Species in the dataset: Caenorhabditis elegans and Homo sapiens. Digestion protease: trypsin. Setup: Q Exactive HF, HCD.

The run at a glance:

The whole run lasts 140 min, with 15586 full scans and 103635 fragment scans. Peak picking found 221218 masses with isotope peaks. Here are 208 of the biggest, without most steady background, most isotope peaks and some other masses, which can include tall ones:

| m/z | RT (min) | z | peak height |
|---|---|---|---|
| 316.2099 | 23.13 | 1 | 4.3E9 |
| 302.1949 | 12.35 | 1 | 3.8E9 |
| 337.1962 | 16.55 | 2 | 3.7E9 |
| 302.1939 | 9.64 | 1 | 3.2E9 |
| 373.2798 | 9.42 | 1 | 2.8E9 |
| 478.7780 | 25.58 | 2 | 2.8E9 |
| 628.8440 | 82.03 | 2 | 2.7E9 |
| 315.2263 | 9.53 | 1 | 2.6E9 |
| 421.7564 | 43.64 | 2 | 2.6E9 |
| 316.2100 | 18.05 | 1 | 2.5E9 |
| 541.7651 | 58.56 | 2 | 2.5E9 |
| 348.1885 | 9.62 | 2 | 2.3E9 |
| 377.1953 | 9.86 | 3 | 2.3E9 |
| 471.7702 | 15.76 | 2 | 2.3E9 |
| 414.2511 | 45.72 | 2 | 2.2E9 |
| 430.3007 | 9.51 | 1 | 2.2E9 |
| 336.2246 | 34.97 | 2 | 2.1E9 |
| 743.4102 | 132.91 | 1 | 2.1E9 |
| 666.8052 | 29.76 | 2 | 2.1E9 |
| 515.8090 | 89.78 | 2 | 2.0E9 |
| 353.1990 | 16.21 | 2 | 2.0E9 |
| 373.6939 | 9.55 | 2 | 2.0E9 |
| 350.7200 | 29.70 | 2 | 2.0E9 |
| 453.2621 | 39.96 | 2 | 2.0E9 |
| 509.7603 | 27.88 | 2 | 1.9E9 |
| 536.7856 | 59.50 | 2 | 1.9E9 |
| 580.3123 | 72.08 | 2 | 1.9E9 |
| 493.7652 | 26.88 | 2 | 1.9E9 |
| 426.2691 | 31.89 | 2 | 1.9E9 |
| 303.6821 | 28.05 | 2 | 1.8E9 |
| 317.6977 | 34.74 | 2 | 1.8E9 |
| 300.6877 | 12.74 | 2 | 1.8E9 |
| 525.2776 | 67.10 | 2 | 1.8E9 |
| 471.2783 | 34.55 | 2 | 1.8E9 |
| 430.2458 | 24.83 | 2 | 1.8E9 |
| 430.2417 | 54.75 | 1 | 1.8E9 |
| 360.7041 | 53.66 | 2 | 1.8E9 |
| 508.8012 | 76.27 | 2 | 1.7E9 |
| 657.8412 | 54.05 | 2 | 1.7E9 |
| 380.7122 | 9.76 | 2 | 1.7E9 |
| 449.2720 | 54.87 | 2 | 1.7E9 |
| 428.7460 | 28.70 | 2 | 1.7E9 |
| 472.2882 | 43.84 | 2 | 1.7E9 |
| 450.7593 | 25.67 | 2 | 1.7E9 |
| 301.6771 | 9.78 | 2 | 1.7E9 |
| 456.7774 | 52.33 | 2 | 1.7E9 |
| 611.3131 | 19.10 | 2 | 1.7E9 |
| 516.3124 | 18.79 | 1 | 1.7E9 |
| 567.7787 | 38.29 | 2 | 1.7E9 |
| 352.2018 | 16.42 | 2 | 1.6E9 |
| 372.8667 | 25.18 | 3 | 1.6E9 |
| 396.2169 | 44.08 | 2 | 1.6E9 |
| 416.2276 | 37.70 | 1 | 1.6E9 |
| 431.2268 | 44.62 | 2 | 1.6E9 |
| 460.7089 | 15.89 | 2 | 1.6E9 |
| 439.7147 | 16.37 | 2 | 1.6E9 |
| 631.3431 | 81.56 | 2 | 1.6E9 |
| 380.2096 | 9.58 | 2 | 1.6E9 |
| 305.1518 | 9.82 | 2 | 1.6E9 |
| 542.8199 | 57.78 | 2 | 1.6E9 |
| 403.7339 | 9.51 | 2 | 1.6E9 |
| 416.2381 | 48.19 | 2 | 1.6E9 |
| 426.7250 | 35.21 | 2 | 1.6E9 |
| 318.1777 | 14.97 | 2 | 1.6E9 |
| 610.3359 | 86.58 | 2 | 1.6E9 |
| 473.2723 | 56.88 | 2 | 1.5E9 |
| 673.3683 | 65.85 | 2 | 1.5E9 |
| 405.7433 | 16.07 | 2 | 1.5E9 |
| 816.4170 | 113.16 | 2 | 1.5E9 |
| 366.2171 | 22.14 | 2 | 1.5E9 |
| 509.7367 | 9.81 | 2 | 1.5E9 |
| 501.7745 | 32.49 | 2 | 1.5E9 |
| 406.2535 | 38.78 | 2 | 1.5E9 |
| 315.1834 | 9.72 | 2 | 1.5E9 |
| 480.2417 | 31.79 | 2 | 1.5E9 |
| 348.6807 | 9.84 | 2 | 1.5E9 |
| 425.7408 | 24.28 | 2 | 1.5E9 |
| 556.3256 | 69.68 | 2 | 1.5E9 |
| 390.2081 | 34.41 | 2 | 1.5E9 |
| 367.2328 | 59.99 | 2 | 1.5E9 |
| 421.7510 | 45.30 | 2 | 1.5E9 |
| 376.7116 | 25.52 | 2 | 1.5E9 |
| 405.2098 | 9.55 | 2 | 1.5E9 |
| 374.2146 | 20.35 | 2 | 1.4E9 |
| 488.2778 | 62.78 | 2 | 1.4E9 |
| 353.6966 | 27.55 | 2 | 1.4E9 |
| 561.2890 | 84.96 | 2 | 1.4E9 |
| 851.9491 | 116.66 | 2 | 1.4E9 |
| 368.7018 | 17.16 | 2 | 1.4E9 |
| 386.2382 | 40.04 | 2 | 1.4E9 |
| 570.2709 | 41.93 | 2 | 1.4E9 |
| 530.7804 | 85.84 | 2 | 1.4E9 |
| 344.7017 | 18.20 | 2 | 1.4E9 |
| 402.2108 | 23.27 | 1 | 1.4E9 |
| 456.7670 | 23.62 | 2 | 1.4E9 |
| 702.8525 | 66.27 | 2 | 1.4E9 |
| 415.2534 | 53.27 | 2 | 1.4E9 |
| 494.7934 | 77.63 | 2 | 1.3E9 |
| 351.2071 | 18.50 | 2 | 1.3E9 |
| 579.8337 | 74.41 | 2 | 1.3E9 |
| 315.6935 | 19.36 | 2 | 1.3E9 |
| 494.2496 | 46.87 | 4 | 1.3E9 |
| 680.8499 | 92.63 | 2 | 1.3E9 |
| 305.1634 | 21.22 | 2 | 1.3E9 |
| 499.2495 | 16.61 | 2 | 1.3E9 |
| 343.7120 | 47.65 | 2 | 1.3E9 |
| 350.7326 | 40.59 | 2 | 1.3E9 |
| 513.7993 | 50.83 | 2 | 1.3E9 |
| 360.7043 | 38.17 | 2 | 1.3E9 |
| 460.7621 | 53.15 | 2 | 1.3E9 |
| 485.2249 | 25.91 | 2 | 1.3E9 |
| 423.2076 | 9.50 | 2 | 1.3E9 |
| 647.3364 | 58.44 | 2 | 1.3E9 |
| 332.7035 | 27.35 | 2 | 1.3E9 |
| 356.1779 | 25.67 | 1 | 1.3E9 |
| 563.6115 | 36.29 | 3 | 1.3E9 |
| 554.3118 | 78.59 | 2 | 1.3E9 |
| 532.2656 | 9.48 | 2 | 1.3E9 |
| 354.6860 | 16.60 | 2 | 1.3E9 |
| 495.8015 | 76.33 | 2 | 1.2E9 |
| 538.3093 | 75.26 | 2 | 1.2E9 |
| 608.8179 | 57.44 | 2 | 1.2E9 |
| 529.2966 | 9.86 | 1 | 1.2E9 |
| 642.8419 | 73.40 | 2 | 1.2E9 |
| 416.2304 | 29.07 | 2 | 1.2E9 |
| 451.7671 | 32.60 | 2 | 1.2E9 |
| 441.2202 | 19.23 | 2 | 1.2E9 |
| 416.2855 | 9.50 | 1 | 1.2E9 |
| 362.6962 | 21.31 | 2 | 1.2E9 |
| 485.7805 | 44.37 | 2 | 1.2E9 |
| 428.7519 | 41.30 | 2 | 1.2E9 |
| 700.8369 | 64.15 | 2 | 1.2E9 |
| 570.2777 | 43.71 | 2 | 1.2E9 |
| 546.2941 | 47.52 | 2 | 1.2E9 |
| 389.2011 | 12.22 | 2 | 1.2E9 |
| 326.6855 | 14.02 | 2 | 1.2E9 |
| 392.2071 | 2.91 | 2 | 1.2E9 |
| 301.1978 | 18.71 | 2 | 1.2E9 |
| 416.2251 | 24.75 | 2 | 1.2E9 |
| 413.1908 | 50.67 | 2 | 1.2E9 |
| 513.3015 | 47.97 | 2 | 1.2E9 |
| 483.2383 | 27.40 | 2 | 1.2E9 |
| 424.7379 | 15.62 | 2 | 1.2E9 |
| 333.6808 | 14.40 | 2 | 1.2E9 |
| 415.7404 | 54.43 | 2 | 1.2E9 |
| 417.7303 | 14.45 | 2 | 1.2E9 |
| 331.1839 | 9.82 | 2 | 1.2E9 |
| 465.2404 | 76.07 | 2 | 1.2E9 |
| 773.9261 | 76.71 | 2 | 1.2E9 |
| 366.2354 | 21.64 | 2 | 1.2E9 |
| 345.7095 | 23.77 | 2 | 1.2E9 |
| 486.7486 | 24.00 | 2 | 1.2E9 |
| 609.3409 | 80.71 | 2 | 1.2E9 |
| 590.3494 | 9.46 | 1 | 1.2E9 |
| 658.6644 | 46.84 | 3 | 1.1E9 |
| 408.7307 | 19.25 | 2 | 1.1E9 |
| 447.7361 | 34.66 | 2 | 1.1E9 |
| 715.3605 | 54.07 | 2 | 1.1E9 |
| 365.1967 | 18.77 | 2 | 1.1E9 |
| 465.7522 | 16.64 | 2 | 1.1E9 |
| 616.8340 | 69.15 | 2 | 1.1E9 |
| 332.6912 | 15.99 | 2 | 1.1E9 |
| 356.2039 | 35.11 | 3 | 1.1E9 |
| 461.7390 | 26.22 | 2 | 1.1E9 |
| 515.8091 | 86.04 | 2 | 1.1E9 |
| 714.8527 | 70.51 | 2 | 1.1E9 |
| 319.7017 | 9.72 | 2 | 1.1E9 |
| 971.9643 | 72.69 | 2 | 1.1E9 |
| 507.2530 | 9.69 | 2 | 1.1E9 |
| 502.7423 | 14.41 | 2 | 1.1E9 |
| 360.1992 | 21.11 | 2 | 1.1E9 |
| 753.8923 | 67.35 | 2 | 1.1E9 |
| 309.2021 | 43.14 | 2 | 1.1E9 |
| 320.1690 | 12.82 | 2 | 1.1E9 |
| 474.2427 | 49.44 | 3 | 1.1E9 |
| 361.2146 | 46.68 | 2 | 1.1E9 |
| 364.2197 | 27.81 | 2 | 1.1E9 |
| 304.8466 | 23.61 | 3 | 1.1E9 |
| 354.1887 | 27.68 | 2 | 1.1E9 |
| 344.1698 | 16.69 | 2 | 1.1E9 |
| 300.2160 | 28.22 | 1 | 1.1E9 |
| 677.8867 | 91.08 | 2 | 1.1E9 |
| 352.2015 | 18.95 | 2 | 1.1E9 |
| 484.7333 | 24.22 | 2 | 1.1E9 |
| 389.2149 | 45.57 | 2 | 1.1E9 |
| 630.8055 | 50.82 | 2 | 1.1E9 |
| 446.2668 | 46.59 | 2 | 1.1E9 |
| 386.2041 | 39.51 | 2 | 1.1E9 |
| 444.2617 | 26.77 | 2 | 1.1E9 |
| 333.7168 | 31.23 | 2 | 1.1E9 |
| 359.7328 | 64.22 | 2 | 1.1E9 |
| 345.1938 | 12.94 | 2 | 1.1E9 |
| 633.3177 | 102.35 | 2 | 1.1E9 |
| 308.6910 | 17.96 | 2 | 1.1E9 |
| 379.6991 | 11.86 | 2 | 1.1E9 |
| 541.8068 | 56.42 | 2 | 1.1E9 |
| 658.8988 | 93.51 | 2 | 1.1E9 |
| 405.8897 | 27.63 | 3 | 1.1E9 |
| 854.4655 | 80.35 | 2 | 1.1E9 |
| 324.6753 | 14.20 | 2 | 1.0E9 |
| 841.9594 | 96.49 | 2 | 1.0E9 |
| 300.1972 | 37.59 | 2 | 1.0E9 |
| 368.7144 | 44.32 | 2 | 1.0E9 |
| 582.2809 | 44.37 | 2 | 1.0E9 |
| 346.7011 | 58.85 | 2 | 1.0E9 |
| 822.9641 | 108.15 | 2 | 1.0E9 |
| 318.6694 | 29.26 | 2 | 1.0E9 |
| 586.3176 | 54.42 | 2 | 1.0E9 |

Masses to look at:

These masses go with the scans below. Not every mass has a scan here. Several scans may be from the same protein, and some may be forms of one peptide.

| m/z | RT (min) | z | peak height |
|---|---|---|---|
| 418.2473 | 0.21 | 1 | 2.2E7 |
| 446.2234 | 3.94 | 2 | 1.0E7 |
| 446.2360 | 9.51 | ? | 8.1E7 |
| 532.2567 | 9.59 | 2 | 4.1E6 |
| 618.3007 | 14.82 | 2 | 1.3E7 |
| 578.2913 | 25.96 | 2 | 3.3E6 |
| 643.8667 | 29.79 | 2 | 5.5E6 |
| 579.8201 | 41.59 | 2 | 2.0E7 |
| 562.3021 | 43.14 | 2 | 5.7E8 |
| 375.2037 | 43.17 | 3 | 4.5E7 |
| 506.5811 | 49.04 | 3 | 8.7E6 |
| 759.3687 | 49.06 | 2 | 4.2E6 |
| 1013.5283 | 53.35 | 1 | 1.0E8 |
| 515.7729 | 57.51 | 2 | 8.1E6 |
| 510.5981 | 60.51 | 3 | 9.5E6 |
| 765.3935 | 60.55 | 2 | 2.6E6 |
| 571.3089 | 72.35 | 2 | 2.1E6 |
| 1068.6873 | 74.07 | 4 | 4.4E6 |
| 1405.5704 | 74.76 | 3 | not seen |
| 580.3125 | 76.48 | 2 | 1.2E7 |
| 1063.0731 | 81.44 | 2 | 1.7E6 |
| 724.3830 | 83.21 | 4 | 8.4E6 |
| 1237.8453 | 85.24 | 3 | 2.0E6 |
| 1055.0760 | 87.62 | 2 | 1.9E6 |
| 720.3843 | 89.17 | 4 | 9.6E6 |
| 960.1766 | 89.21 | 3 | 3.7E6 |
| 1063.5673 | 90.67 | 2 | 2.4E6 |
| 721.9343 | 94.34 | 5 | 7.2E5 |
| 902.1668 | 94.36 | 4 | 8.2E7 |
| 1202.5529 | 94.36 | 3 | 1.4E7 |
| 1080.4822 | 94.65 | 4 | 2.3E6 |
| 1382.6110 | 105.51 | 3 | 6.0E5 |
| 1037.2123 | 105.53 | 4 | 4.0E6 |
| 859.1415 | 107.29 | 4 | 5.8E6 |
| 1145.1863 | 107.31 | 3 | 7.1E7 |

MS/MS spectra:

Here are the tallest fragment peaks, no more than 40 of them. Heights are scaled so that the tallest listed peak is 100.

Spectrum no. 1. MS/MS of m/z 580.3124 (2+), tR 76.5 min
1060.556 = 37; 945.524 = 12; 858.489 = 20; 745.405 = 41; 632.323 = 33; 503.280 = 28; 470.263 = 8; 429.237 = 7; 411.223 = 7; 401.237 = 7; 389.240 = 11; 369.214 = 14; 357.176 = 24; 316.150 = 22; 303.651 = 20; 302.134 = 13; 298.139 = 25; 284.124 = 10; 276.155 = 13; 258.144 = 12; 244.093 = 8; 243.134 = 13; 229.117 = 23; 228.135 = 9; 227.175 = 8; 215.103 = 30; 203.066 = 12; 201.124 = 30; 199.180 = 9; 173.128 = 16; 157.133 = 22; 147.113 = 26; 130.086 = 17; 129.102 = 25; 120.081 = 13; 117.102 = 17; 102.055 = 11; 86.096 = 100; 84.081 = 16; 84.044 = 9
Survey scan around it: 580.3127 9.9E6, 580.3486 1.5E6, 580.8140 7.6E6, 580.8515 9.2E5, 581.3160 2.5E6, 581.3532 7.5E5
Best match: VDSLLENLEK
How sure: almost certain
Other contenders: nothing close
Matched peaks: {"y1": 147.113, "y2": 276.155, "y3": 389.240, "y4": 503.280, "y5": 632.323, "y6": 745.405, "y7": 858.489, "y8": 945.524, "y9": 1060.556, "b2": 215.103, "b3": 302.134, "y1-H2O": 129.102, "y1-NH3": 130.086, "y2-H2O": 258.144, "b3-H2O": 284.124, "int(SL-CO)": 173.128, "int(LL-CO)": 199.180, "int(SL)": 201.124, "int(DS)": 203.066, "int(LL)": 227.175, "int(NL)": 228.135, "int(LE)": 243.134, "int(EN)": 244.093, "int(DSL-H2O)": 298.139, "int(DSL)": 316.150, "int(LEN)": 357.176, "int(DSLL)": 429.237, "int(LLEN)": 470.263, "imm. E-H2O": 84.044, "imm. K-NH3": 84.081, "imm. L/I": 86.096, "imm. E": 102.055}

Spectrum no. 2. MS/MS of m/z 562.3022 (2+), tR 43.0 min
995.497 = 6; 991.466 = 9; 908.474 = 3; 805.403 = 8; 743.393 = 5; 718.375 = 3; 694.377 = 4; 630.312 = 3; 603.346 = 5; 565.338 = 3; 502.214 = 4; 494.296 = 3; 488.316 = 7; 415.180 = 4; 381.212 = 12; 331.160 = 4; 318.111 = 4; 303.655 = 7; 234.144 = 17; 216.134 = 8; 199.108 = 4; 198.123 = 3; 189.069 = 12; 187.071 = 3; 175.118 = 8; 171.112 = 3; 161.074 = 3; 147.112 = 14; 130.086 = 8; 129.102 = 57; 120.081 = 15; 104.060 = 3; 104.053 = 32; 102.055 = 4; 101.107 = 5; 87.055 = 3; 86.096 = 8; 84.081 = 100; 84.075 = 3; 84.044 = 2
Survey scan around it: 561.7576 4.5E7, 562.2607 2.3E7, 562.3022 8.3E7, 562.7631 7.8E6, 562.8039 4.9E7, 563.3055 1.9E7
Best match: KSDVEAIFSK
How sure: almost certain
Other contenders: nothing close
Matched peaks: {"y1": 147.112, "y2": 234.144, "y3": 381.212, "y4": 494.296, "y5": 565.338, "y6": 694.377, "y8": 908.474, "y9": 995.497, "b2": 216.134, "b3": 331.160, "b6": 630.312, "b7": 743.393, "y1-H2O": 129.102, "y1-NH3": 130.086, "b2-H2O": 198.123, "b2-NH3": 199.108, "a1": 101.107, "int(DVEA)": 415.180, "imm. E-H2O": 84.044, "imm. K-NH3": 84.081, "imm. L/I": 86.096, "imm. E": 102.055, "imm. F": 120.081}
Likely also present: MGESDDSILR [z=2] - y1 175.118, b2 189.069, b3 318.111, y4 488.316, y5 603.346, y6 718.375, y7 805.403, y9 991.466

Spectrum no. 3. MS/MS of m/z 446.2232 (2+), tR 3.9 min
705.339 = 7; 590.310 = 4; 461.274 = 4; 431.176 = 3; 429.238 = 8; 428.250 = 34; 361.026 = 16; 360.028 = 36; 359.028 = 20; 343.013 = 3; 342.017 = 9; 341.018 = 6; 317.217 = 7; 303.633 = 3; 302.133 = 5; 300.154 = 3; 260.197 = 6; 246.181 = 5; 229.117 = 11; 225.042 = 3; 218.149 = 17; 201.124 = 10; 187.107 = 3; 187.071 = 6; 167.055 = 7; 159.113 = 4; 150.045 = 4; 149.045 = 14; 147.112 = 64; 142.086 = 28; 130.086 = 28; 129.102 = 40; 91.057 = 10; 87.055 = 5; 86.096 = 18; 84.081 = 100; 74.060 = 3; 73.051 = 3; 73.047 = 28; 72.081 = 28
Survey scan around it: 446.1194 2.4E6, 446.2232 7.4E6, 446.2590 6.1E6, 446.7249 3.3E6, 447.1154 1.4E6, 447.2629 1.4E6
Best match: K[+58.0055]DETNVK
How sure: more likely than not
Other contenders: nothing close
Matched peaks: {"y1": 147.112, "y2": 246.181, "y4": 461.274, "y5": 590.310, "y6": 705.339, "b2": 302.133, "b3": 431.176, "y1-H2O": 129.102, "y1-NH3": 130.086, "a1": 159.113, "imm. V": 72.081, "imm. T": 74.060, "imm. K-NH3": 84.081, "imm. N": 87.055}

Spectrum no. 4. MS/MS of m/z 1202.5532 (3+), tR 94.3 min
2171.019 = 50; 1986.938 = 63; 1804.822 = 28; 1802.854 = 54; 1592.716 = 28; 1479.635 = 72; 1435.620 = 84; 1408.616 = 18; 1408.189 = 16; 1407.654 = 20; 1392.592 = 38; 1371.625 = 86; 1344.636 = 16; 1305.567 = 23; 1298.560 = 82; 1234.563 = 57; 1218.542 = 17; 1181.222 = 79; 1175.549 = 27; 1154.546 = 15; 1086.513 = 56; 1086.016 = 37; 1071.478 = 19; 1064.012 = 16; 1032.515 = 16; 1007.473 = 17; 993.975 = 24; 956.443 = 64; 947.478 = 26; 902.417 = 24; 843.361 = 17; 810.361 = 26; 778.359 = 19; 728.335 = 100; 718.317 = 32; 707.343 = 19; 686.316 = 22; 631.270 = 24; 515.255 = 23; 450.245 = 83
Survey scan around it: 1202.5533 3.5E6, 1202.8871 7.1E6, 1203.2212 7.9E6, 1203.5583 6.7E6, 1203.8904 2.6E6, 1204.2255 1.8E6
Best match: RSAAEM[+15.9949]YGSVTEHPSPSPLLSSSFDLDYDFQR
How sure: highly likely
Other contenders: nothing close
Matched peaks: {"y3": 450.245, "y5": 728.335, "y6": 843.361, "y7": 956.443, "y8": 1071.478, "y9": 1218.542, "y10": 1305.567, "y11": 1392.592, "y12": 1479.635, "y13": 1592.716, "y15": 1802.854, "y17": 1986.938, "y17++": 993.975, "y19": 2171.019, "y19++": 1086.016, "y20++": 1154.546, "b5": 515.255, "b12": 1298.560, "b13": 1435.620, "b13++": 718.317, "b15++": 810.361, "b19++": 1007.473, "b20++": 1064.012, "b12-CH4SO": 1234.563, "b13-CH4SO": 1371.625, "parent-CH4SO+++": 1181.222, "y19++ M+1": 1086.513}

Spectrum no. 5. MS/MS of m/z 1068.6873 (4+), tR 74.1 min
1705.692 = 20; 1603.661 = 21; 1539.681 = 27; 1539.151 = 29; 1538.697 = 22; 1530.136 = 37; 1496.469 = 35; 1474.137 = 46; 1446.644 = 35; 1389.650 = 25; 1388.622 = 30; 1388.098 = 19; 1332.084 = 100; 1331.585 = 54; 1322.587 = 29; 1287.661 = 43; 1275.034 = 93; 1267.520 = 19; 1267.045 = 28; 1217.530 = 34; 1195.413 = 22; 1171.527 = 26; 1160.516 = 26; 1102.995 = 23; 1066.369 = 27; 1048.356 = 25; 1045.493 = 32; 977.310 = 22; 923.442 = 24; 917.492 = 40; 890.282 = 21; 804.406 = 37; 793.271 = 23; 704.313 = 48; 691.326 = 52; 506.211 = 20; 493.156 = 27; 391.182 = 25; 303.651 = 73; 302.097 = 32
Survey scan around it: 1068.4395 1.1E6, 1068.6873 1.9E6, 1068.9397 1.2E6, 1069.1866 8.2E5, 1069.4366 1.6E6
Best match: M[+15.9949]ESEGGADDSAEEGDLLDDDDNEDRGDDQLELIK[+58.0055]DDEK
How sure: less likely
Other contenders: nothing close
Matched peaks: {"y3": 391.182, "y4": 506.211, "y17++": 1045.493, "y18++": 1102.995, "y19++": 1160.516, "y22++": 1332.084, "y23++": 1388.622, "y26++": 1539.151, "y27++": 1603.661, "b4": 493.156, "b8": 793.271, "b11": 1066.369, "b12": 1195.413, "b15": 1496.469, "y21-NH3++": 1267.045, "y26-H2O++": 1530.136, "b9-H2O": 890.282, "b10-H2O": 977.310, "b11-H2O": 1048.356, "int(ADD)": 302.097}

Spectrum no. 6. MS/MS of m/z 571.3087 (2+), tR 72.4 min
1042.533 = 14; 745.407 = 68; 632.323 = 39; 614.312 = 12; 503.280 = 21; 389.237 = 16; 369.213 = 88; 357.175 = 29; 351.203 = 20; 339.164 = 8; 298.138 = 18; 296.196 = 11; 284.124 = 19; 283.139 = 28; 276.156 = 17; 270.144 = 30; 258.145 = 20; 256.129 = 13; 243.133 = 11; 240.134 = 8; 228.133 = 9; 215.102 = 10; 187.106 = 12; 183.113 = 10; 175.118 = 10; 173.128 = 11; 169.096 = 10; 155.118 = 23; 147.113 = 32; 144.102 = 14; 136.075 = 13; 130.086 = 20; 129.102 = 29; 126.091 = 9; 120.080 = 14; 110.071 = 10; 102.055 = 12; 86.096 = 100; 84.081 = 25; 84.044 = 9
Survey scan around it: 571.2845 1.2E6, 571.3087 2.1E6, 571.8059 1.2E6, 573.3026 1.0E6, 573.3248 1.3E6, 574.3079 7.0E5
Against scan 1, the neutral mass is about 18.01 Da lighter. The peaks in common include scan 1's b2, y1, y2, y3, y4, y5 and y6. Moved by the same mass: scan 1's b3 to 284.124, y9 to 1042.533.
Best match: VDS[-18.0106]LLENLEK
How sure: more likely than not
Other contenders: VD[-18.0106]SLLENLEK, less likely
The fragments leave the site open.
Matched peaks, taking the likeliest candidate: {"y1": 147.113, "y2": 276.156, "y3": 389.237, "y4": 503.280, "y5": 632.323, "y6": 745.407, "y9": 1042.533, "b2": 215.102, "b3": 284.124, "y1-H2O": 129.102, "y1-NH3": 130.086, "y2-H2O": 258.145, "y5-H2O": 614.312, "a2": 187.106, "a3": 256.129, "int(S[-18.0106]L-CO)": 155.118, "int(S[-18.0106]L)": 183.113, "int(NL)": 228.133, "int(LE)": 243.133, "int(S[-18.0106]LL)": 296.196, "int(DS[-18.0106]L)": 298.138, "int(LEN-H2O)": 339.164, "int(LEN)": 357.175, "imm. E-H2O": 84.044, "imm. K-NH3": 84.081, "imm. L/I": 86.096, "imm. E": 102.055}

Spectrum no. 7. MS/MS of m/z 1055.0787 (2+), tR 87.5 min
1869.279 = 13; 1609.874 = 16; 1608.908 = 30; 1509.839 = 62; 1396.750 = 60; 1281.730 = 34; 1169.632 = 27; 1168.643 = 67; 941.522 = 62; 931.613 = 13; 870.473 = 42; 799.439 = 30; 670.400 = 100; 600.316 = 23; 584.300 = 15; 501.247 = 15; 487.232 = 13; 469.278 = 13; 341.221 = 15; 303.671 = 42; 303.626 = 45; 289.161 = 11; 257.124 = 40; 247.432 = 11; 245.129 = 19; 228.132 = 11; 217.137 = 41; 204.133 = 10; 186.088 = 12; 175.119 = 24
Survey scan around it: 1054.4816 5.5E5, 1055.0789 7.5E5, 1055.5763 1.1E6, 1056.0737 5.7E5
Best match: MIAGQVLDINLAAEPK[+57.0215]VNR
How sure: more likely than not
Other contenders: nothing close
Matched peaks: {"y1": 175.119, "y2": 289.161, "y5": 670.400, "y6": 799.439, "y7": 870.473, "y11": 1281.730, "y12": 1396.750, "y13": 1509.839, "y14": 1608.908, "b2": 245.129, "b5": 501.247, "b6": 600.316, "b9": 941.522, "b11": 1168.643, "a2": 217.137, "int(GQ)": 186.088, "int(QV)": 228.132, "int(AGQ)": 257.124}

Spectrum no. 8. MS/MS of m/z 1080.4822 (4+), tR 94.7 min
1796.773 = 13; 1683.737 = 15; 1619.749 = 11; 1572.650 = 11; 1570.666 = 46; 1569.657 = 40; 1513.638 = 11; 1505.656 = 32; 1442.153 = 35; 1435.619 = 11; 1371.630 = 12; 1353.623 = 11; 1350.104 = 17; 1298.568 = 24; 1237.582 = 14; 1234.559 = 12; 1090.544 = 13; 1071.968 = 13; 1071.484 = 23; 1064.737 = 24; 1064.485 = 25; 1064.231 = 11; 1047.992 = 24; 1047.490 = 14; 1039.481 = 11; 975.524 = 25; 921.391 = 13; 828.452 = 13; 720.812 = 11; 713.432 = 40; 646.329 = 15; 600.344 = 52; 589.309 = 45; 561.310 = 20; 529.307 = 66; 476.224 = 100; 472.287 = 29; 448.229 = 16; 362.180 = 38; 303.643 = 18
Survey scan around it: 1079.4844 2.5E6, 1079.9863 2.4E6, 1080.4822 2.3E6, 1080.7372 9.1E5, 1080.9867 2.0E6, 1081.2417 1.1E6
Best match: RSAAEM[+15.9949]YGSVTEHPSPSPLLSSSFDLDYDFQRDYYDR as its M+1 isotope
How sure: about even
Other contenders: nothing close
Matched peaks: {"y10++": 720.812, "y22++": 1350.104, "y24++": 1442.153, "b12": 1298.568, "b13": 1435.619, "b12-CH4SO": 1234.559, "b13-CH4SO": 1371.630, "parent-CH4SO++++": 1064.231, "parent-CH4SO++++ M+1": 1064.485, "parent-CH4SO++++ M+2": 1064.737}

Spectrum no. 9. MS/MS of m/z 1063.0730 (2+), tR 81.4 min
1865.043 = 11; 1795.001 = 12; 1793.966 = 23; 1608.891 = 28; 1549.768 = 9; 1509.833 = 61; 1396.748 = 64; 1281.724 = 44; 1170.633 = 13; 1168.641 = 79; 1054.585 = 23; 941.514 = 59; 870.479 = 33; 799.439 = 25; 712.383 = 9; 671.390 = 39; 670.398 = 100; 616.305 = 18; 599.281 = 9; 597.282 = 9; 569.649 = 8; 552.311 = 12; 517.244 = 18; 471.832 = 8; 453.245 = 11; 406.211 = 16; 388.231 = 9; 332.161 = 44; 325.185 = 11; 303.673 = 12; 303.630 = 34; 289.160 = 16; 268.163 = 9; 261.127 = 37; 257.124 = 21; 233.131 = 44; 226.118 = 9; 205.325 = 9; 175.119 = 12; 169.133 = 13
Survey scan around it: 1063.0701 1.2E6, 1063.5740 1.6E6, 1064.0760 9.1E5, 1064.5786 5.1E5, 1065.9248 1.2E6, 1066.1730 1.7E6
Best match: M[+15.9949]IAGQVLDINLAAEPK[+57.0215]VNR
How sure: more likely than not
Other contenders: nothing close
Matched peaks: {"y1": 175.119, "y2": 289.160, "y3": 388.231, "y5": 670.398, "y6": 799.439, "y7": 870.479, "y8": 941.514, "y9": 1054.585, "y10": 1168.641, "y11": 1281.724, "y12": 1396.748, "y13": 1509.833, "y14": 1608.891, "y16": 1793.966, "y17": 1865.043, "b2": 261.127, "b3": 332.161, "b5": 517.244, "b6": 616.305, "b3-CH4SO": 268.163, "b4-CH4SO": 325.185, "b5-CH4SO": 453.245, "b6-CH4SO": 552.311, "b6-NH3": 599.281, "b7-NH3": 712.383, "a2": 233.131, "int(AGQ)": 257.124}

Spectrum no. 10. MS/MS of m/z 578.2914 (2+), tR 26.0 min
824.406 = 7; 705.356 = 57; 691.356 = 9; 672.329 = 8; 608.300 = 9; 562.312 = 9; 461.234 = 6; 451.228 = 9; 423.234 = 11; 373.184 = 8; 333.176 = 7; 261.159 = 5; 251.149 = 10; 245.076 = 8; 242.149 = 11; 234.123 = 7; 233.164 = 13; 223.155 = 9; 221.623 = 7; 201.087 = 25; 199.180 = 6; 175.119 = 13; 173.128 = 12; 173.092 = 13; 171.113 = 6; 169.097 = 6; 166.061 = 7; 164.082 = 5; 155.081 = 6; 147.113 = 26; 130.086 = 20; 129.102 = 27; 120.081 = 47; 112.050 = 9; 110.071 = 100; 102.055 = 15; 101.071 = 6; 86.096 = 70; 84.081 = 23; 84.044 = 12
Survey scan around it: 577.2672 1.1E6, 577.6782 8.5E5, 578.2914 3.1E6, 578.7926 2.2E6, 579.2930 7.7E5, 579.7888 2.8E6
Best match: AEIHPFQGEK
How sure: almost certain
Other contenders: nothing close
Matched peaks: {"y1": 147.113, "y3": 333.176, "y4": 461.234, "y5": 608.300, "y6": 705.356, "b2": 201.087, "b4": 451.228, "y1-H2O": 129.102, "y1-NH3": 130.086, "y7-H2O": 824.406, "a2": 173.092, "a4": 423.234, "int(IH-CO)": 223.155, "int(IH)": 251.149, "int(PFQ)": 373.184, "imm. E-H2O": 84.044, "imm. K-NH3": 84.081, "imm. L/I": 86.096, "imm. Q": 101.071, "imm. E": 102.055, "imm. H": 110.071, "imm. F": 120.081}

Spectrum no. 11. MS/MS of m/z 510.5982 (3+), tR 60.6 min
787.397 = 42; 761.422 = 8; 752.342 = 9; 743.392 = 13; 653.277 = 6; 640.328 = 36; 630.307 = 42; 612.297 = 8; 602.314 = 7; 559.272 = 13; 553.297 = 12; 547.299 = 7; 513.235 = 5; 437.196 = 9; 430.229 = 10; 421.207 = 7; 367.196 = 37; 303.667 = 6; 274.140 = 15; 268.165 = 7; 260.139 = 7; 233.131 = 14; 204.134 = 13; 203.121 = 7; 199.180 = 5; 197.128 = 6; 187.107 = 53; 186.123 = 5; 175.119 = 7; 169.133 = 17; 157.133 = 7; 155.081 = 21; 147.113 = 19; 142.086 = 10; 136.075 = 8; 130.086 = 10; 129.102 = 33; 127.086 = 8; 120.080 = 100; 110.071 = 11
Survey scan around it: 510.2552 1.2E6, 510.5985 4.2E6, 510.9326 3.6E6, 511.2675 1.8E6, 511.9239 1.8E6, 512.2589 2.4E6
Against scan 2, the neutral mass is about 406.18 Da heavier. The peaks in common include that scan's b6, b7 and y1. Shifted by that mass: that scan's y2 to 640.328 (y5 here), y3 to 787.397 (y6 here).
Best match: KSDVEAIFSK[+58.0055]YGK
How sure: more likely than not
Other contenders: nothing close
Matched peaks: {"y1": 147.113, "y2": 204.134, "y3": 367.196, "y4": 553.297, "y5": 640.328, "y6": 787.397, "b4": 430.229, "b5": 559.272, "b6": 630.307, "b7": 743.392, "y1-H2O": 129.102, "y1-NH3": 130.086, "y2-H2O": 186.123, "y2-NH3": 187.107, "b6-H2O": 612.297, "a6": 602.314, "int(SK[+58.0055])": 274.140, "int(FSK[+58.0055])": 421.207, "imm. F": 120.080, "imm. Y": 136.075}

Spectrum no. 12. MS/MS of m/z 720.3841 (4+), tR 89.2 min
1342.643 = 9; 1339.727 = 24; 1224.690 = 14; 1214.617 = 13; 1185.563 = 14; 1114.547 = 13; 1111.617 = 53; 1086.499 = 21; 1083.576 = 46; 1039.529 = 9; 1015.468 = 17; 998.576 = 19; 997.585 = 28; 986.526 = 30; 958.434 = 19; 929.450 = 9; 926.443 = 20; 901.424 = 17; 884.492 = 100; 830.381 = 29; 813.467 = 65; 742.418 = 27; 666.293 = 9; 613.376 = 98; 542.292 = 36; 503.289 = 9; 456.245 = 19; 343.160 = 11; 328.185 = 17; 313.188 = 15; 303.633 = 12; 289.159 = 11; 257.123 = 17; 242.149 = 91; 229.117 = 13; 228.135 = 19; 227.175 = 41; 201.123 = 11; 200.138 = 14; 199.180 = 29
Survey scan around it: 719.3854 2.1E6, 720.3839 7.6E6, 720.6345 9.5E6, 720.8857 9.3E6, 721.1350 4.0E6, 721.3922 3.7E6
Best match: AAVAGEDGRMIAGQVLDINLAAEPKVNR
How sure: highly likely
Other contenders: nothing close
Matched peaks: {"y2": 289.159, "y5": 613.376, "y6": 742.418, "y7": 813.467, "y8": 884.492, "y9": 997.585, "y10": 1111.617, "y11": 1224.690, "y12": 1339.727, "b3": 242.149, "b4": 313.188, "b10": 958.434, "int(QV-CO)": 200.138, "int(LD-CO)": 201.123, "int(QV)": 228.135, "int(LD)": 229.117, "int(AGQ)": 257.123, "int(VLD)": 328.185, "int(DIN)": 343.160, "int(QVLD)": 456.245}
Likely also present: IIMPPSALDQLSR [z=2] - b2 227.175, y4 503.289, y9 986.526, y10 1083.576, y11 1214.617

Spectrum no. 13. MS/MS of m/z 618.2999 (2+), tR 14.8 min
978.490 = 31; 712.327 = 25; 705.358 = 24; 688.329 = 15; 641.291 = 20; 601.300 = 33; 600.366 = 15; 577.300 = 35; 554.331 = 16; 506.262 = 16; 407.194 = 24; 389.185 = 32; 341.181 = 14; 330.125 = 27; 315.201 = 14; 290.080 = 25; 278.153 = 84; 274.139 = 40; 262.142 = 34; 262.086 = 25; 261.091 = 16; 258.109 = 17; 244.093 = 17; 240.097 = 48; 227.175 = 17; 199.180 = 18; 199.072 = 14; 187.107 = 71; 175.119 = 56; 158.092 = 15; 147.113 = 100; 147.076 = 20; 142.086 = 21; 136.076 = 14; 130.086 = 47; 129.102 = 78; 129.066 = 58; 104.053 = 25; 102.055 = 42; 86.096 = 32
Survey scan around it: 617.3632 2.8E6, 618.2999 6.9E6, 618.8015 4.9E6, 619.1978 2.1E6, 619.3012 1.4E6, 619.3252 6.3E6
Best match: EQSK[+58.0055]QAVEMK
How sure: more likely than not
Other contenders: nothing close
Matched peaks: {"y1": 147.113, "y2": 278.153, "y3": 407.194, "y4": 506.262, "y5": 577.300, "y6": 705.358, "y8": 978.490, "b2": 258.109, "y1-H2O": 129.102, "y1-NH3": 130.086, "y3-H2O": 389.185, "y6-NH3": 688.329, "b2-H2O": 240.097, "b5-H2O": 641.291, "b6-H2O": 712.327, "a1": 102.055, "int(EM)": 261.091, "int(SK[+58.0055])": 274.139, "imm. M": 104.053}

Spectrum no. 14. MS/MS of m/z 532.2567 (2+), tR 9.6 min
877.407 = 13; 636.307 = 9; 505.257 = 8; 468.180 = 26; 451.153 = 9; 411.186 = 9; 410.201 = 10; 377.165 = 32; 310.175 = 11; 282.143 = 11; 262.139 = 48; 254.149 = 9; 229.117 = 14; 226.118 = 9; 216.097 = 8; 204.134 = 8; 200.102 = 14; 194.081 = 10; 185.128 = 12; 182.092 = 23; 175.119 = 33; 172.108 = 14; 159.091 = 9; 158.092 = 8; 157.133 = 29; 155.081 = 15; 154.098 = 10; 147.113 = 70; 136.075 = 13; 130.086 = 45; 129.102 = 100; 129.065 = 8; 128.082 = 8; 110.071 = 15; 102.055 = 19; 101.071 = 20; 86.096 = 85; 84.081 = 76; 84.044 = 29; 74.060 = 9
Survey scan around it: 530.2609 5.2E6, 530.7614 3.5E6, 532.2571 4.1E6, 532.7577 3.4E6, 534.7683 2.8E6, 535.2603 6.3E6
Best match: QAVEMKN[+0.9840]DK
How sure: almost certain
Other contenders: nothing close
Matched peaks: {"y1": 147.113, "y2": 262.139, "y3": 377.165, "y4": 505.257, "y5": 636.307, "b2": 200.102, "y1-H2O": 129.102, "y1-NH3": 130.086, "b2-H2O": 182.092, "b3-NH3": 282.143, "b4-H2O": 410.201, "b4-NH3": 411.186, "a1": 101.071, "a2": 172.108, "imm. E-H2O": 84.044, "imm. K-NH3": 84.081, "imm. E": 102.055}

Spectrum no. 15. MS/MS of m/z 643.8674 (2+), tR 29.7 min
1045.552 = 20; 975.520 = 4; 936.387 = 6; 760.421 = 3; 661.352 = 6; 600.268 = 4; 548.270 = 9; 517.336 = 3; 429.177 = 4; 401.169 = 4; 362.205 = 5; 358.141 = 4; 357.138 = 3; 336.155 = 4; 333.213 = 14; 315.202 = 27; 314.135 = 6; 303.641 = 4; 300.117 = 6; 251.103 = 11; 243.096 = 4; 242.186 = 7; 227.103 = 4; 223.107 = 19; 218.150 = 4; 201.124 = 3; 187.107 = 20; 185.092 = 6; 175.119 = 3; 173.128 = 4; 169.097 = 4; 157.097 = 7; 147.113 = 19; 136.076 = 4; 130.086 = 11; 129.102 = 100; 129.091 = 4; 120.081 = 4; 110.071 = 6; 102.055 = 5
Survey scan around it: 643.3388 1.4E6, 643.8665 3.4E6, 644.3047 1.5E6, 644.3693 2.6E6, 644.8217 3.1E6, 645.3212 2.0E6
Best match: LKGDDLQAIK[+58.0055]K
How sure: about even
Other contenders: nothing close
Matched peaks: {"y1": 147.113, "y2": 333.213, "y4": 517.336, "y9": 1045.552, "b2": 242.186, "y1-H2O": 129.102, "y1-NH3": 130.086, "y2-H2O": 315.202}

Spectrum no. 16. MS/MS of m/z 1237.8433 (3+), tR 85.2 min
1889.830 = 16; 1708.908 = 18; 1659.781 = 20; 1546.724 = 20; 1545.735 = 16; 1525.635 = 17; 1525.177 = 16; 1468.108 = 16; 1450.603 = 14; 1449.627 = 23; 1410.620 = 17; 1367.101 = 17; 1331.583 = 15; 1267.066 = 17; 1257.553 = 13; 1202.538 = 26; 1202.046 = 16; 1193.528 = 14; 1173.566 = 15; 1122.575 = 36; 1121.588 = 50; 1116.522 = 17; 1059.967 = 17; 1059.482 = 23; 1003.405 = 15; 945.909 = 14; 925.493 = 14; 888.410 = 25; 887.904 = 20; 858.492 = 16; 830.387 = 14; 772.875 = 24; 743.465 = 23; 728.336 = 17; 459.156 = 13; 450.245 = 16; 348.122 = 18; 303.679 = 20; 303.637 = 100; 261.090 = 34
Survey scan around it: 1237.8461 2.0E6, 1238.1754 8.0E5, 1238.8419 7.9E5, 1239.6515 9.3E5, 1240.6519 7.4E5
Best match: MESEGGADDSAEEGDLLDDDDN[+0.9840]EDRGDDQLELIK
How sure: less likely
Other contenders: nothing close
Matched peaks: {"y6": 743.465, "y7": 858.492, "y13": 1545.735, "y15++": 888.410, "y16++": 945.909, "y18++": 1059.967, "y19++": 1116.522, "y21++": 1202.538, "y22++": 1267.066, "y23++": 1331.583, "y24++": 1367.101, "y25++": 1410.620, "y26++": 1468.108, "y27++": 1525.635, "b2": 261.090, "b3": 348.122, "y21-H2O++": 1193.528, "b4-H2O": 459.156}

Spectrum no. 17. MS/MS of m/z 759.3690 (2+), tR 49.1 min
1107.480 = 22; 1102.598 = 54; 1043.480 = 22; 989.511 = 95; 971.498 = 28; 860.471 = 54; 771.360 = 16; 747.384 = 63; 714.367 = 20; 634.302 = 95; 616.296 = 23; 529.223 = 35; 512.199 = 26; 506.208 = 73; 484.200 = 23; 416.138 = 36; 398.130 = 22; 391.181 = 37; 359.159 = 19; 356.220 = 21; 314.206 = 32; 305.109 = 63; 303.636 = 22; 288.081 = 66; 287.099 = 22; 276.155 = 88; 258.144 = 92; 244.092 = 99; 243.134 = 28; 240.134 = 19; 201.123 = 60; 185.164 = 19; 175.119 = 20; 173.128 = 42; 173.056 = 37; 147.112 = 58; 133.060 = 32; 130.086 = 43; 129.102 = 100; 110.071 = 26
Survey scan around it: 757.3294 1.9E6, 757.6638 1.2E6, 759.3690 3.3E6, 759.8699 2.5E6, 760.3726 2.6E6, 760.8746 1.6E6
Best match: GDDQLELIKDDEK
How sure: almost certain
Other contenders: nothing close
Matched peaks: {"y1": 147.112, "y2": 276.155, "y3": 391.181, "y4": 506.208, "y5": 634.302, "y6": 747.384, "y7": 860.471, "y8": 989.511, "y9": 1102.598, "b2": 173.056, "b3": 288.081, "b4": 416.138, "b5": 529.223, "y1-H2O": 129.102, "y1-NH3": 130.086, "y2-H2O": 258.144, "y5-H2O": 616.296, "y8-H2O": 971.498, "b4-H2O": 398.130, "b5-NH3": 512.199, "int(LE)": 243.134, "int(DQ)": 244.092}

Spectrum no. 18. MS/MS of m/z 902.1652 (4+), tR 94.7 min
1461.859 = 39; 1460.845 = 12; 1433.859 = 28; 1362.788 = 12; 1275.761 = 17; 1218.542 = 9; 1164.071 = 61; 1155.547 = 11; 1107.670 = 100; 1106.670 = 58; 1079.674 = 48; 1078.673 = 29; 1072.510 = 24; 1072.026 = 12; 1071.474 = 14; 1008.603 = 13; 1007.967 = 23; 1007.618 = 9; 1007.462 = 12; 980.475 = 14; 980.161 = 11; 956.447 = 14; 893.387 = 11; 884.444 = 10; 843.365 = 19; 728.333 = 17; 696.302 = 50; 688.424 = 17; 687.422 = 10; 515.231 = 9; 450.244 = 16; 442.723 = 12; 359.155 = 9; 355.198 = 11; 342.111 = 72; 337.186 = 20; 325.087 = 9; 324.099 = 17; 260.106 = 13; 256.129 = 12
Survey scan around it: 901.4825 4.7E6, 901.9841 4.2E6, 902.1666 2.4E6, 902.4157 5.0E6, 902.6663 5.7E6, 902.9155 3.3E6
Same neutral mass as scan 4, at another charge and at about the same time. Shared peaks include scan 4's b19++, y3, y5, y6, y7, y8 and y9.
Best match: RSAAEM[+15.9949]YGSVTEHPSPSPLLSSSFDLDYDFQR
How sure: about even
Other contenders: nothing close
Matched peaks: {"y3": 450.244, "y5": 728.333, "y6": 843.365, "y7": 956.447, "y8": 1071.474, "y9": 1218.542, "b19++": 1007.462, "b17-H2O++": 893.387, "b19++ M+1": 1007.967}

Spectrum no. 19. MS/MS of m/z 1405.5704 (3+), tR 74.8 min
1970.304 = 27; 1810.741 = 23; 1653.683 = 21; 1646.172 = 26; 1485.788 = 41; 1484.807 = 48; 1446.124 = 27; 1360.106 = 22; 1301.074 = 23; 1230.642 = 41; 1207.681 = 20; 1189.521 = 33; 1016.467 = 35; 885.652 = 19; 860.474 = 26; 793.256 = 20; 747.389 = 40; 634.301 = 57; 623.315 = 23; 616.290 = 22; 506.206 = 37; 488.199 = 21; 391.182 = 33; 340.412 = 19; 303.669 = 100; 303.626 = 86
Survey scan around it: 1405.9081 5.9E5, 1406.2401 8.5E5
Best match: M[+15.9949]ESEGGADDSAEEGDLLDDDDN[+0.9840]EDRGDDQLELIKDDEK
How sure: about even
Other contenders: M[+15.9949]ESEGGADDSAEEGDLLDDDDNEDRGDDQ[+0.9840]LELIKDDEK, less likely
The fragments leave the site open.
Matched peaks, taking the likeliest candidate: {"y3": 391.182, "y4": 506.206, "y5": 634.301, "y6": 747.389, "y7": 860.474, "y10": 1230.642, "y20++": 1189.521, "y23++": 1360.106, "y25++": 1446.124, "b8": 793.256, "b36++": 1970.304, "y4-H2O": 488.199, "y5-H2O": 616.290}

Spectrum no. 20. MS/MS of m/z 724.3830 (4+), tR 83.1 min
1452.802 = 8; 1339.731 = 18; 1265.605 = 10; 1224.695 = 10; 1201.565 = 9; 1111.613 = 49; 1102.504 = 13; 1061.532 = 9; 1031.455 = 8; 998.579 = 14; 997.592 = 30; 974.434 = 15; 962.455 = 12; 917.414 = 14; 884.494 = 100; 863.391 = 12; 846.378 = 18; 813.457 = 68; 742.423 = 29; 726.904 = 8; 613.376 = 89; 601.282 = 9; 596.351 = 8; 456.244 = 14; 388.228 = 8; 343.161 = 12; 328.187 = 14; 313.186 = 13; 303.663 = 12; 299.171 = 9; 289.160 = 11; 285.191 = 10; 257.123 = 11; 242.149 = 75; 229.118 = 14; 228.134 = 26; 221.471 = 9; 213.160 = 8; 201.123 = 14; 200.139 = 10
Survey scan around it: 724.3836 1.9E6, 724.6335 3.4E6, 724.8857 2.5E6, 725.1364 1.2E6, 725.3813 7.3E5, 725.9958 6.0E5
Relative to scan 12, this peptide measures about 16.00 Da heavier. Recurring here: that scan's y5, y6, y7, y8, y9, y10, y11 and y12. Shifted by that mass: that scan's b10 to 974.434.
Best match: AAVAGEDGRM[+15.9949]IAGQVLDINLAAEPKVNR
How sure: highly likely
Other contenders: nothing close
Matched peaks: {"y2": 289.160, "y3": 388.228, "y5": 613.376, "y6": 742.423, "y7": 813.457, "y8": 884.494, "y9": 997.592, "y10": 1111.613, "y11": 1224.695, "y12": 1339.731, "y13": 1452.802, "y13++": 726.904, "b3": 242.149, "b4": 313.186, "b10": 974.434, "y5-NH3": 596.351, "a4": 285.191, "int(QV-CO)": 200.139, "int(LD-CO)": 201.123, "int(VL)": 213.160, "int(QV)": 228.134, "int(LD)": 229.118, "int(AGQ)": 257.123, "int(NLA)": 299.171, "int(VLD)": 328.187, "int(DIN)": 343.161, "int(QVLD)": 456.244}

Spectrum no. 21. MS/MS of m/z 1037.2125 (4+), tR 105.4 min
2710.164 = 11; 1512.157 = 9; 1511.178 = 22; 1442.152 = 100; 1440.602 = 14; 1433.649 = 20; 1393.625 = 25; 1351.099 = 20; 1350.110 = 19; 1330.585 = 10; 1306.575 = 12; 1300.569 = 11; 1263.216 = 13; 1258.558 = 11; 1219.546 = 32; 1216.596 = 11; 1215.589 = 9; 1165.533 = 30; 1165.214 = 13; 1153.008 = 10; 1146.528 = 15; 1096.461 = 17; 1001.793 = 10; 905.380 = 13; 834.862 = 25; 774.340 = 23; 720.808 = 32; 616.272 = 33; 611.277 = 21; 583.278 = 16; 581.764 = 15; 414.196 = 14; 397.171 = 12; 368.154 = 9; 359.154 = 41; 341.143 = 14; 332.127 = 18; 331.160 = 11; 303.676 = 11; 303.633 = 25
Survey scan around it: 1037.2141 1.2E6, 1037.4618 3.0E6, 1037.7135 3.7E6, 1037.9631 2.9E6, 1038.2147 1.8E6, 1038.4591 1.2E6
Best match: SAAEMYGSVTEHPSPSPLLSSSFDLDYDFQRDYYDR
How sure: highly likely
Other contenders: nothing close
Matched peaks: {"y4": 616.272, "y8++": 581.764, "y10": 1440.602, "y10++": 720.808, "y12++": 834.862, "y17++": 1096.461, "y18++": 1153.008, "y22++": 1350.110, "y23++": 1393.625, "y24++": 1442.152, "y31+++": 1219.546, "y32+++": 1263.216, "b4": 359.154, "y24-NH3++": 1433.649, "b4-H2O": 341.143, "a4": 331.160, "int(AEM)": 332.127, "int(TEH)": 368.154}

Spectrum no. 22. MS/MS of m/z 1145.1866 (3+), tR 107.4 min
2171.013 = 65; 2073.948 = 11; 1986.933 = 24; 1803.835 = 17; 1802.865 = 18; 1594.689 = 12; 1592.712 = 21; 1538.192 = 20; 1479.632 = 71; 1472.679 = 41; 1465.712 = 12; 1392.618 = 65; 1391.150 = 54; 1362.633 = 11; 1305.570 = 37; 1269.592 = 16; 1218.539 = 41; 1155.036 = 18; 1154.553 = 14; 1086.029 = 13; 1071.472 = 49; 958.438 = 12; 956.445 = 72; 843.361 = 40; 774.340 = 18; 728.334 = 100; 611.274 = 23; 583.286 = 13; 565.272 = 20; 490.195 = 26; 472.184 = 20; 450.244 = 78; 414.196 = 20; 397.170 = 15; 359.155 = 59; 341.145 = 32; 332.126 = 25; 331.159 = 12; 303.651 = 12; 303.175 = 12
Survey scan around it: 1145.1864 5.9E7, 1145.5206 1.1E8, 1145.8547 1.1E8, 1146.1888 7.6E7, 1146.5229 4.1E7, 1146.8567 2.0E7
Compared with scan 4, the neutral mass is about 172.10 Da lighter. The peaks in common include scan 4's y9, y10, y12, y13, y15, y17, y19 and y20++.
Best match: SAAEMYGSVTEHPSPSPLLSSSFDLDYDFQR
How sure: almost certain
Other contenders: nothing close
Matched peaks: {"y2": 303.175, "y3": 450.244, "y4": 565.272, "y5": 728.334, "y6": 843.361, "y7": 956.445, "y8": 1071.472, "y9": 1218.539, "y10": 1305.570, "y12": 1479.632, "y13": 1592.712, "y15": 1802.865, "y17": 1986.933, "y19": 2171.013, "y20++": 1154.553, "y22++": 1269.592, "y24++": 1362.633, "y25++": 1391.150, "y26++": 1472.679, "y27++": 1538.192, "b4": 359.155, "b5": 490.195, "b4-H2O": 341.145, "b5-H2O": 472.184, "a4": 331.159, "int(AEM)": 332.126}

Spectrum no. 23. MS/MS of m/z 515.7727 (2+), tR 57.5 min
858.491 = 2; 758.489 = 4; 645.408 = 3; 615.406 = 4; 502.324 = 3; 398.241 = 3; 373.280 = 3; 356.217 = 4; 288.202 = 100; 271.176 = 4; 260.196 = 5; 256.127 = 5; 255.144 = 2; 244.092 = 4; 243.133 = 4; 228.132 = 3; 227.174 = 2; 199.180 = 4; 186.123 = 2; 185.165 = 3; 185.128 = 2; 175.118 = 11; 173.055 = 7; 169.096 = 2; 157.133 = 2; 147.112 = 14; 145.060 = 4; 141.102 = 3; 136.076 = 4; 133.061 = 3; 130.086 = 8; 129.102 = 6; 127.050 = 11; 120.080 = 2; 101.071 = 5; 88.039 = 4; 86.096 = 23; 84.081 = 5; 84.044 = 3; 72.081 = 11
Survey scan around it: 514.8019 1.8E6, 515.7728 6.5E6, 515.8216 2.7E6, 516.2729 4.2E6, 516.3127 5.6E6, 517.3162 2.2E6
Against scan 17, the neutral mass is about 487.19 Da lighter. The peaks in common include that scan's b2 and y1. Moved by the same mass: that scan's y6 to 260.196 (y2 here), y7 to 373.280 (y3 here), y8 to 502.324 (y4 here), y9 to 615.406 (y5 here).
Best match: GDDQLELIK
How sure: almost certain
Other contenders: nothing close
Matched peaks: {"y1": 147.112, "y2": 260.196, "y3": 373.280, "y4": 502.324, "y5": 615.406, "y7": 858.491, "b2": 173.055, "y1-H2O": 129.102, "y1-NH3": 130.086, "a2": 145.060, "int(LEL)": 356.217, "imm. E-H2O": 84.044, "imm. K-NH3": 84.081, "imm. L/I": 86.096, "imm. D": 88.039, "imm. Q": 101.071}

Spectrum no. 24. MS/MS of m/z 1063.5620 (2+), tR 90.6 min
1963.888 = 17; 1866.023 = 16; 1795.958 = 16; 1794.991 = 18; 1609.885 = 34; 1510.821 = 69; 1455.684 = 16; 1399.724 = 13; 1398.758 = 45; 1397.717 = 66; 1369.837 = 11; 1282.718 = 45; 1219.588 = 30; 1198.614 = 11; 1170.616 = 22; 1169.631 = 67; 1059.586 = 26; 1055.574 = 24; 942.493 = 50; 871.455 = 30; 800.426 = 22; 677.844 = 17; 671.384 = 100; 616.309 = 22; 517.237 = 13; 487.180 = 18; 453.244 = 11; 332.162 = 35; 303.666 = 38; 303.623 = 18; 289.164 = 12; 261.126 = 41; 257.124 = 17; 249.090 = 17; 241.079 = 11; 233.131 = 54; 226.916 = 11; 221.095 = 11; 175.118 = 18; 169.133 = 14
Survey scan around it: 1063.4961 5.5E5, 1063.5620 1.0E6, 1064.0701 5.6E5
Best match: M[+15.9949]IAGQVLDINLAAEPK[+58.0055]VNR
How sure: more likely than not
Other contenders: nothing close
Matched peaks: {"y1": 175.118, "y2": 289.164, "y5": 671.384, "y6": 800.426, "y7": 871.455, "y8": 942.493, "y9": 1055.574, "y10": 1169.631, "y11": 1282.718, "y12": 1397.717, "y13": 1510.821, "y14": 1609.885, "y16": 1794.991, "y17": 1866.023, "b2": 261.126, "b3": 332.162, "b5": 517.237, "b6": 616.309, "b5-CH4SO": 453.244, "a2": 233.131, "int(AGQ)": 257.124}

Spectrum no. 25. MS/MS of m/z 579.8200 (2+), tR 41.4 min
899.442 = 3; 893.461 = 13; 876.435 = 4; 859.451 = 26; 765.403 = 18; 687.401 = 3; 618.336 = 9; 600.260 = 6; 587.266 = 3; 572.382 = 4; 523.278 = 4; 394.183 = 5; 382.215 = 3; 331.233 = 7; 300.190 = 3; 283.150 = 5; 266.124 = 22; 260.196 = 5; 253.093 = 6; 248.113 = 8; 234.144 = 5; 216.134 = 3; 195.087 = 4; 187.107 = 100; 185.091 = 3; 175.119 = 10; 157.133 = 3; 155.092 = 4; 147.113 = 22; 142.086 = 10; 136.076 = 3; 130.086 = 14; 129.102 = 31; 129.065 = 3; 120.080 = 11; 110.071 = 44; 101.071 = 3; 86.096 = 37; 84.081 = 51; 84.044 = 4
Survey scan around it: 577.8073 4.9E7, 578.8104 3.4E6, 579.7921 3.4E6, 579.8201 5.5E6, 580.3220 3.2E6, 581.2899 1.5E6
Best match: LK[+58.0055]GDDLQAIK
How sure: more likely than not
Other contenders: nothing close
Matched peaks: {"y1": 147.113, "y2": 260.196, "y3": 331.233, "y6": 687.401, "y8": 859.451, "y9++": 523.278, "b2": 300.190, "b5": 587.266, "b8": 899.442, "y1-H2O": 129.102, "y1-NH3": 130.086, "imm. Q-NH3": 84.044, "imm. K-NH3": 84.081, "imm. L/I": 86.096, "imm. Q": 101.071}

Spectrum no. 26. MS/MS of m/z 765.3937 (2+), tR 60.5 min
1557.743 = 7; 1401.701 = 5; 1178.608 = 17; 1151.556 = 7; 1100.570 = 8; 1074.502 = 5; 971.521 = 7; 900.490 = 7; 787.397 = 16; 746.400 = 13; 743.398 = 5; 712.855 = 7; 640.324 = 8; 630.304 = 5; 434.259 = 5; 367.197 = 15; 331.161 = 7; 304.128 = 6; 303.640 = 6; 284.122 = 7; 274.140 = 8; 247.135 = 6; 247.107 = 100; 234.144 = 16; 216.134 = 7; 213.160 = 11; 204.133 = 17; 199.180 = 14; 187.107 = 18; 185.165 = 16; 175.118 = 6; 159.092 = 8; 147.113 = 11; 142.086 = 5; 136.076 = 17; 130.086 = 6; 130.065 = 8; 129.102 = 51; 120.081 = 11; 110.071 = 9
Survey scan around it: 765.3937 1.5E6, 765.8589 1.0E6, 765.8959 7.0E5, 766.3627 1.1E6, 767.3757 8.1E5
Against scan 2, this peptide measures about 406.18 Da heavier. The peaks in common include that scan's b2, b3, b6, b7 and y1. Moved by the same mass: that scan's y2 to 640.324 (y5 here), y3 to 787.397 (y6 here), y4 to 900.490 (y7 here), y5 to 971.521 (y8 here), y6 to 1100.570 (y9 here).
Best match: KSDVEAIFSK[+58.0055]YGK
How sure: more likely than not
Other contenders: nothing close
Matched peaks: {"y1": 147.113, "y2": 204.133, "y3": 367.197, "y5": 640.324, "y6": 787.397, "y7": 900.490, "y8": 971.521, "y9": 1100.570, "y12": 1401.701, "b2": 216.134, "b3": 331.161, "b6": 630.304, "b7": 743.398, "y1-H2O": 129.102, "y1-NH3": 130.086, "y2-NH3": 187.107, "imm. F": 120.081, "imm. Y": 136.076}

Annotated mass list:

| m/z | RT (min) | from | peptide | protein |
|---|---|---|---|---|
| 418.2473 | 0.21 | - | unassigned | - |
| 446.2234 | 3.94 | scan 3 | K[+58.0055]DETNVK (uncertain) | HNRNPC, if the peptide is right |
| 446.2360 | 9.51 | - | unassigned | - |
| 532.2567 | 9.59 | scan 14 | QAVEMKN[+0.9840]DK | HNRNPC |
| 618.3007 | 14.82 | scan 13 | EQSK[+58.0055]QAVEMK (uncertain) | HNRNPC, if the peptide is right |
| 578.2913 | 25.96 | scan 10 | AEIHPFQGEK | MGARP |
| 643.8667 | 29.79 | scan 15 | LKGDDLQAIK[+58.0055]K (only a guess) | HNRNPC, if the peptide is right |
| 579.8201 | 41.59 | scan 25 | LK[+58.0055]GDDLQAIK (uncertain) | HNRNPC (or a close relative), if the peptide is right |
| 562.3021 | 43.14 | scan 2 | KSDVEAIFSK | HNRNPC (or a close relative) |
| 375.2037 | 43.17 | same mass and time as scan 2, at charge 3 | KSDVEAIFSK | HNRNPC (or a close relative) |
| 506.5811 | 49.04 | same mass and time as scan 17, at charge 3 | GDDQLELIKDDEK | HNRNPC (or a close relative) |
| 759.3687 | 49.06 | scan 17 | GDDQLELIKDDEK | HNRNPC (or a close relative) |
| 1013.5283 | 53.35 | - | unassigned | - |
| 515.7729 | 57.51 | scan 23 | GDDQLELIK | HNRNPC (or a close relative) |
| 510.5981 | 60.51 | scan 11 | KSDVEAIFSK[+58.0055]YGK (uncertain) | HNRNPC (or a close relative), if the peptide is right |
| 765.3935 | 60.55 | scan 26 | KSDVEAIFSK[+58.0055]YGK (uncertain) | HNRNPC (or a close relative), if the peptide is right |
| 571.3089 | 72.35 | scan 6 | VDS[-18.0106]LLENLEK (site uncertain) | HNRNPC (or a close relative) |
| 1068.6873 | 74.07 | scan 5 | M[+15.9949]ESEGGADDSAEEGDLLDDDDNEDRGDDQLELIK[+58.0055]DDEK (only a guess) | HNRNPC, if the peptide is right |
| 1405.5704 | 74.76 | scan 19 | M[+15.9949]ESEGGADDSAEEGDLLDDDDN[+0.9840]EDRGDDQLELIKDDEK (only a guess) | HNRNPC, if the peptide is right |
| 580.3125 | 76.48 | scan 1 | VDSLLENLEK | HNRNPC (or a close relative) |
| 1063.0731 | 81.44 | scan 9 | M[+15.9949]IAGQVLDINLAAEPK[+57.0215]VNR (uncertain) | HNRNPC, if the peptide is right |
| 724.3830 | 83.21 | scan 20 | AAVAGEDGRM[+15.9949]IAGQVLDINLAAEPKVNR | HNRNPC |
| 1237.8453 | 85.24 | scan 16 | MESEGGADDSAEEGDLLDDDDN[+0.9840]EDRGDDQLELIK (only a guess) | HNRNPC, if the peptide is right |
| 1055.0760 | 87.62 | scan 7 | MIAGQVLDINLAAEPK[+57.0215]VNR (uncertain) | HNRNPC, if the peptide is right |
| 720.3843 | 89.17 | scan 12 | AAVAGEDGRMIAGQVLDINLAAEPKVNR | HNRNPC |
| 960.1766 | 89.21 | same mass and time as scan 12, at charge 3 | AAVAGEDGRMIAGQVLDINLAAEPKVNR | HNRNPC |
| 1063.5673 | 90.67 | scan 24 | M[+15.9949]IAGQVLDINLAAEPK[+58.0055]VNR (uncertain) | HNRNPC, if the peptide is right |
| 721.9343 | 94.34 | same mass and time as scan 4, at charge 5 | RSAAEM[+15.9949]YGSVTEHPSPSPLLSSSFDLDYDFQR | HNRNPC |
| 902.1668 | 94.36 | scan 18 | RSAAEM[+15.9949]YGSVTEHPSPSPLLSSSFDLDYDFQR (uncertain) | HNRNPC, if the peptide is right |
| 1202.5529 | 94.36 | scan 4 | RSAAEM[+15.9949]YGSVTEHPSPSPLLSSSFDLDYDFQR | HNRNPC |
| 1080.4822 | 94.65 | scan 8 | RSAAEM[+15.9949]YGSVTEHPSPSPLLSSSFDLDYDFQRDYYDR as its M+1 isotope (uncertain) | HNRNPC, if the peptide is right |
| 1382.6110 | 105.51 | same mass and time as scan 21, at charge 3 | SAAEMYGSVTEHPSPSPLLSSSFDLDYDFQRDYYDR | HNRNPC |
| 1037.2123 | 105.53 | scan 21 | SAAEMYGSVTEHPSPSPLLSSSFDLDYDFQRDYYDR | HNRNPC |
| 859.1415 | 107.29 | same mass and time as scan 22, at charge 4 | SAAEMYGSVTEHPSPSPLLSSSFDLDYDFQR | HNRNPC |
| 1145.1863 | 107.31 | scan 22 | SAAEMYGSVTEHPSPSPLLSSSFDLDYDFQR | HNRNPC |

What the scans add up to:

- Scans 1, 2, 4, 6, 12, 14, 17, 20, 21, 22 and 23: 9 peptides of Heterogeneous nuclear ribonucleoproteins C1/C2 (HNRNPC, P07910, Homo sapiens). These scans cover residues 30-39, 65-92, 99-135, 207-216, 224-232 and 276-288 of its 306 residues. 4 of the peptides could also come from a close relative. Scans 3, 5, 7, 8, 9, 11, 13, 15, 16, 18, 19, 24, 25 and 26 may belong here too.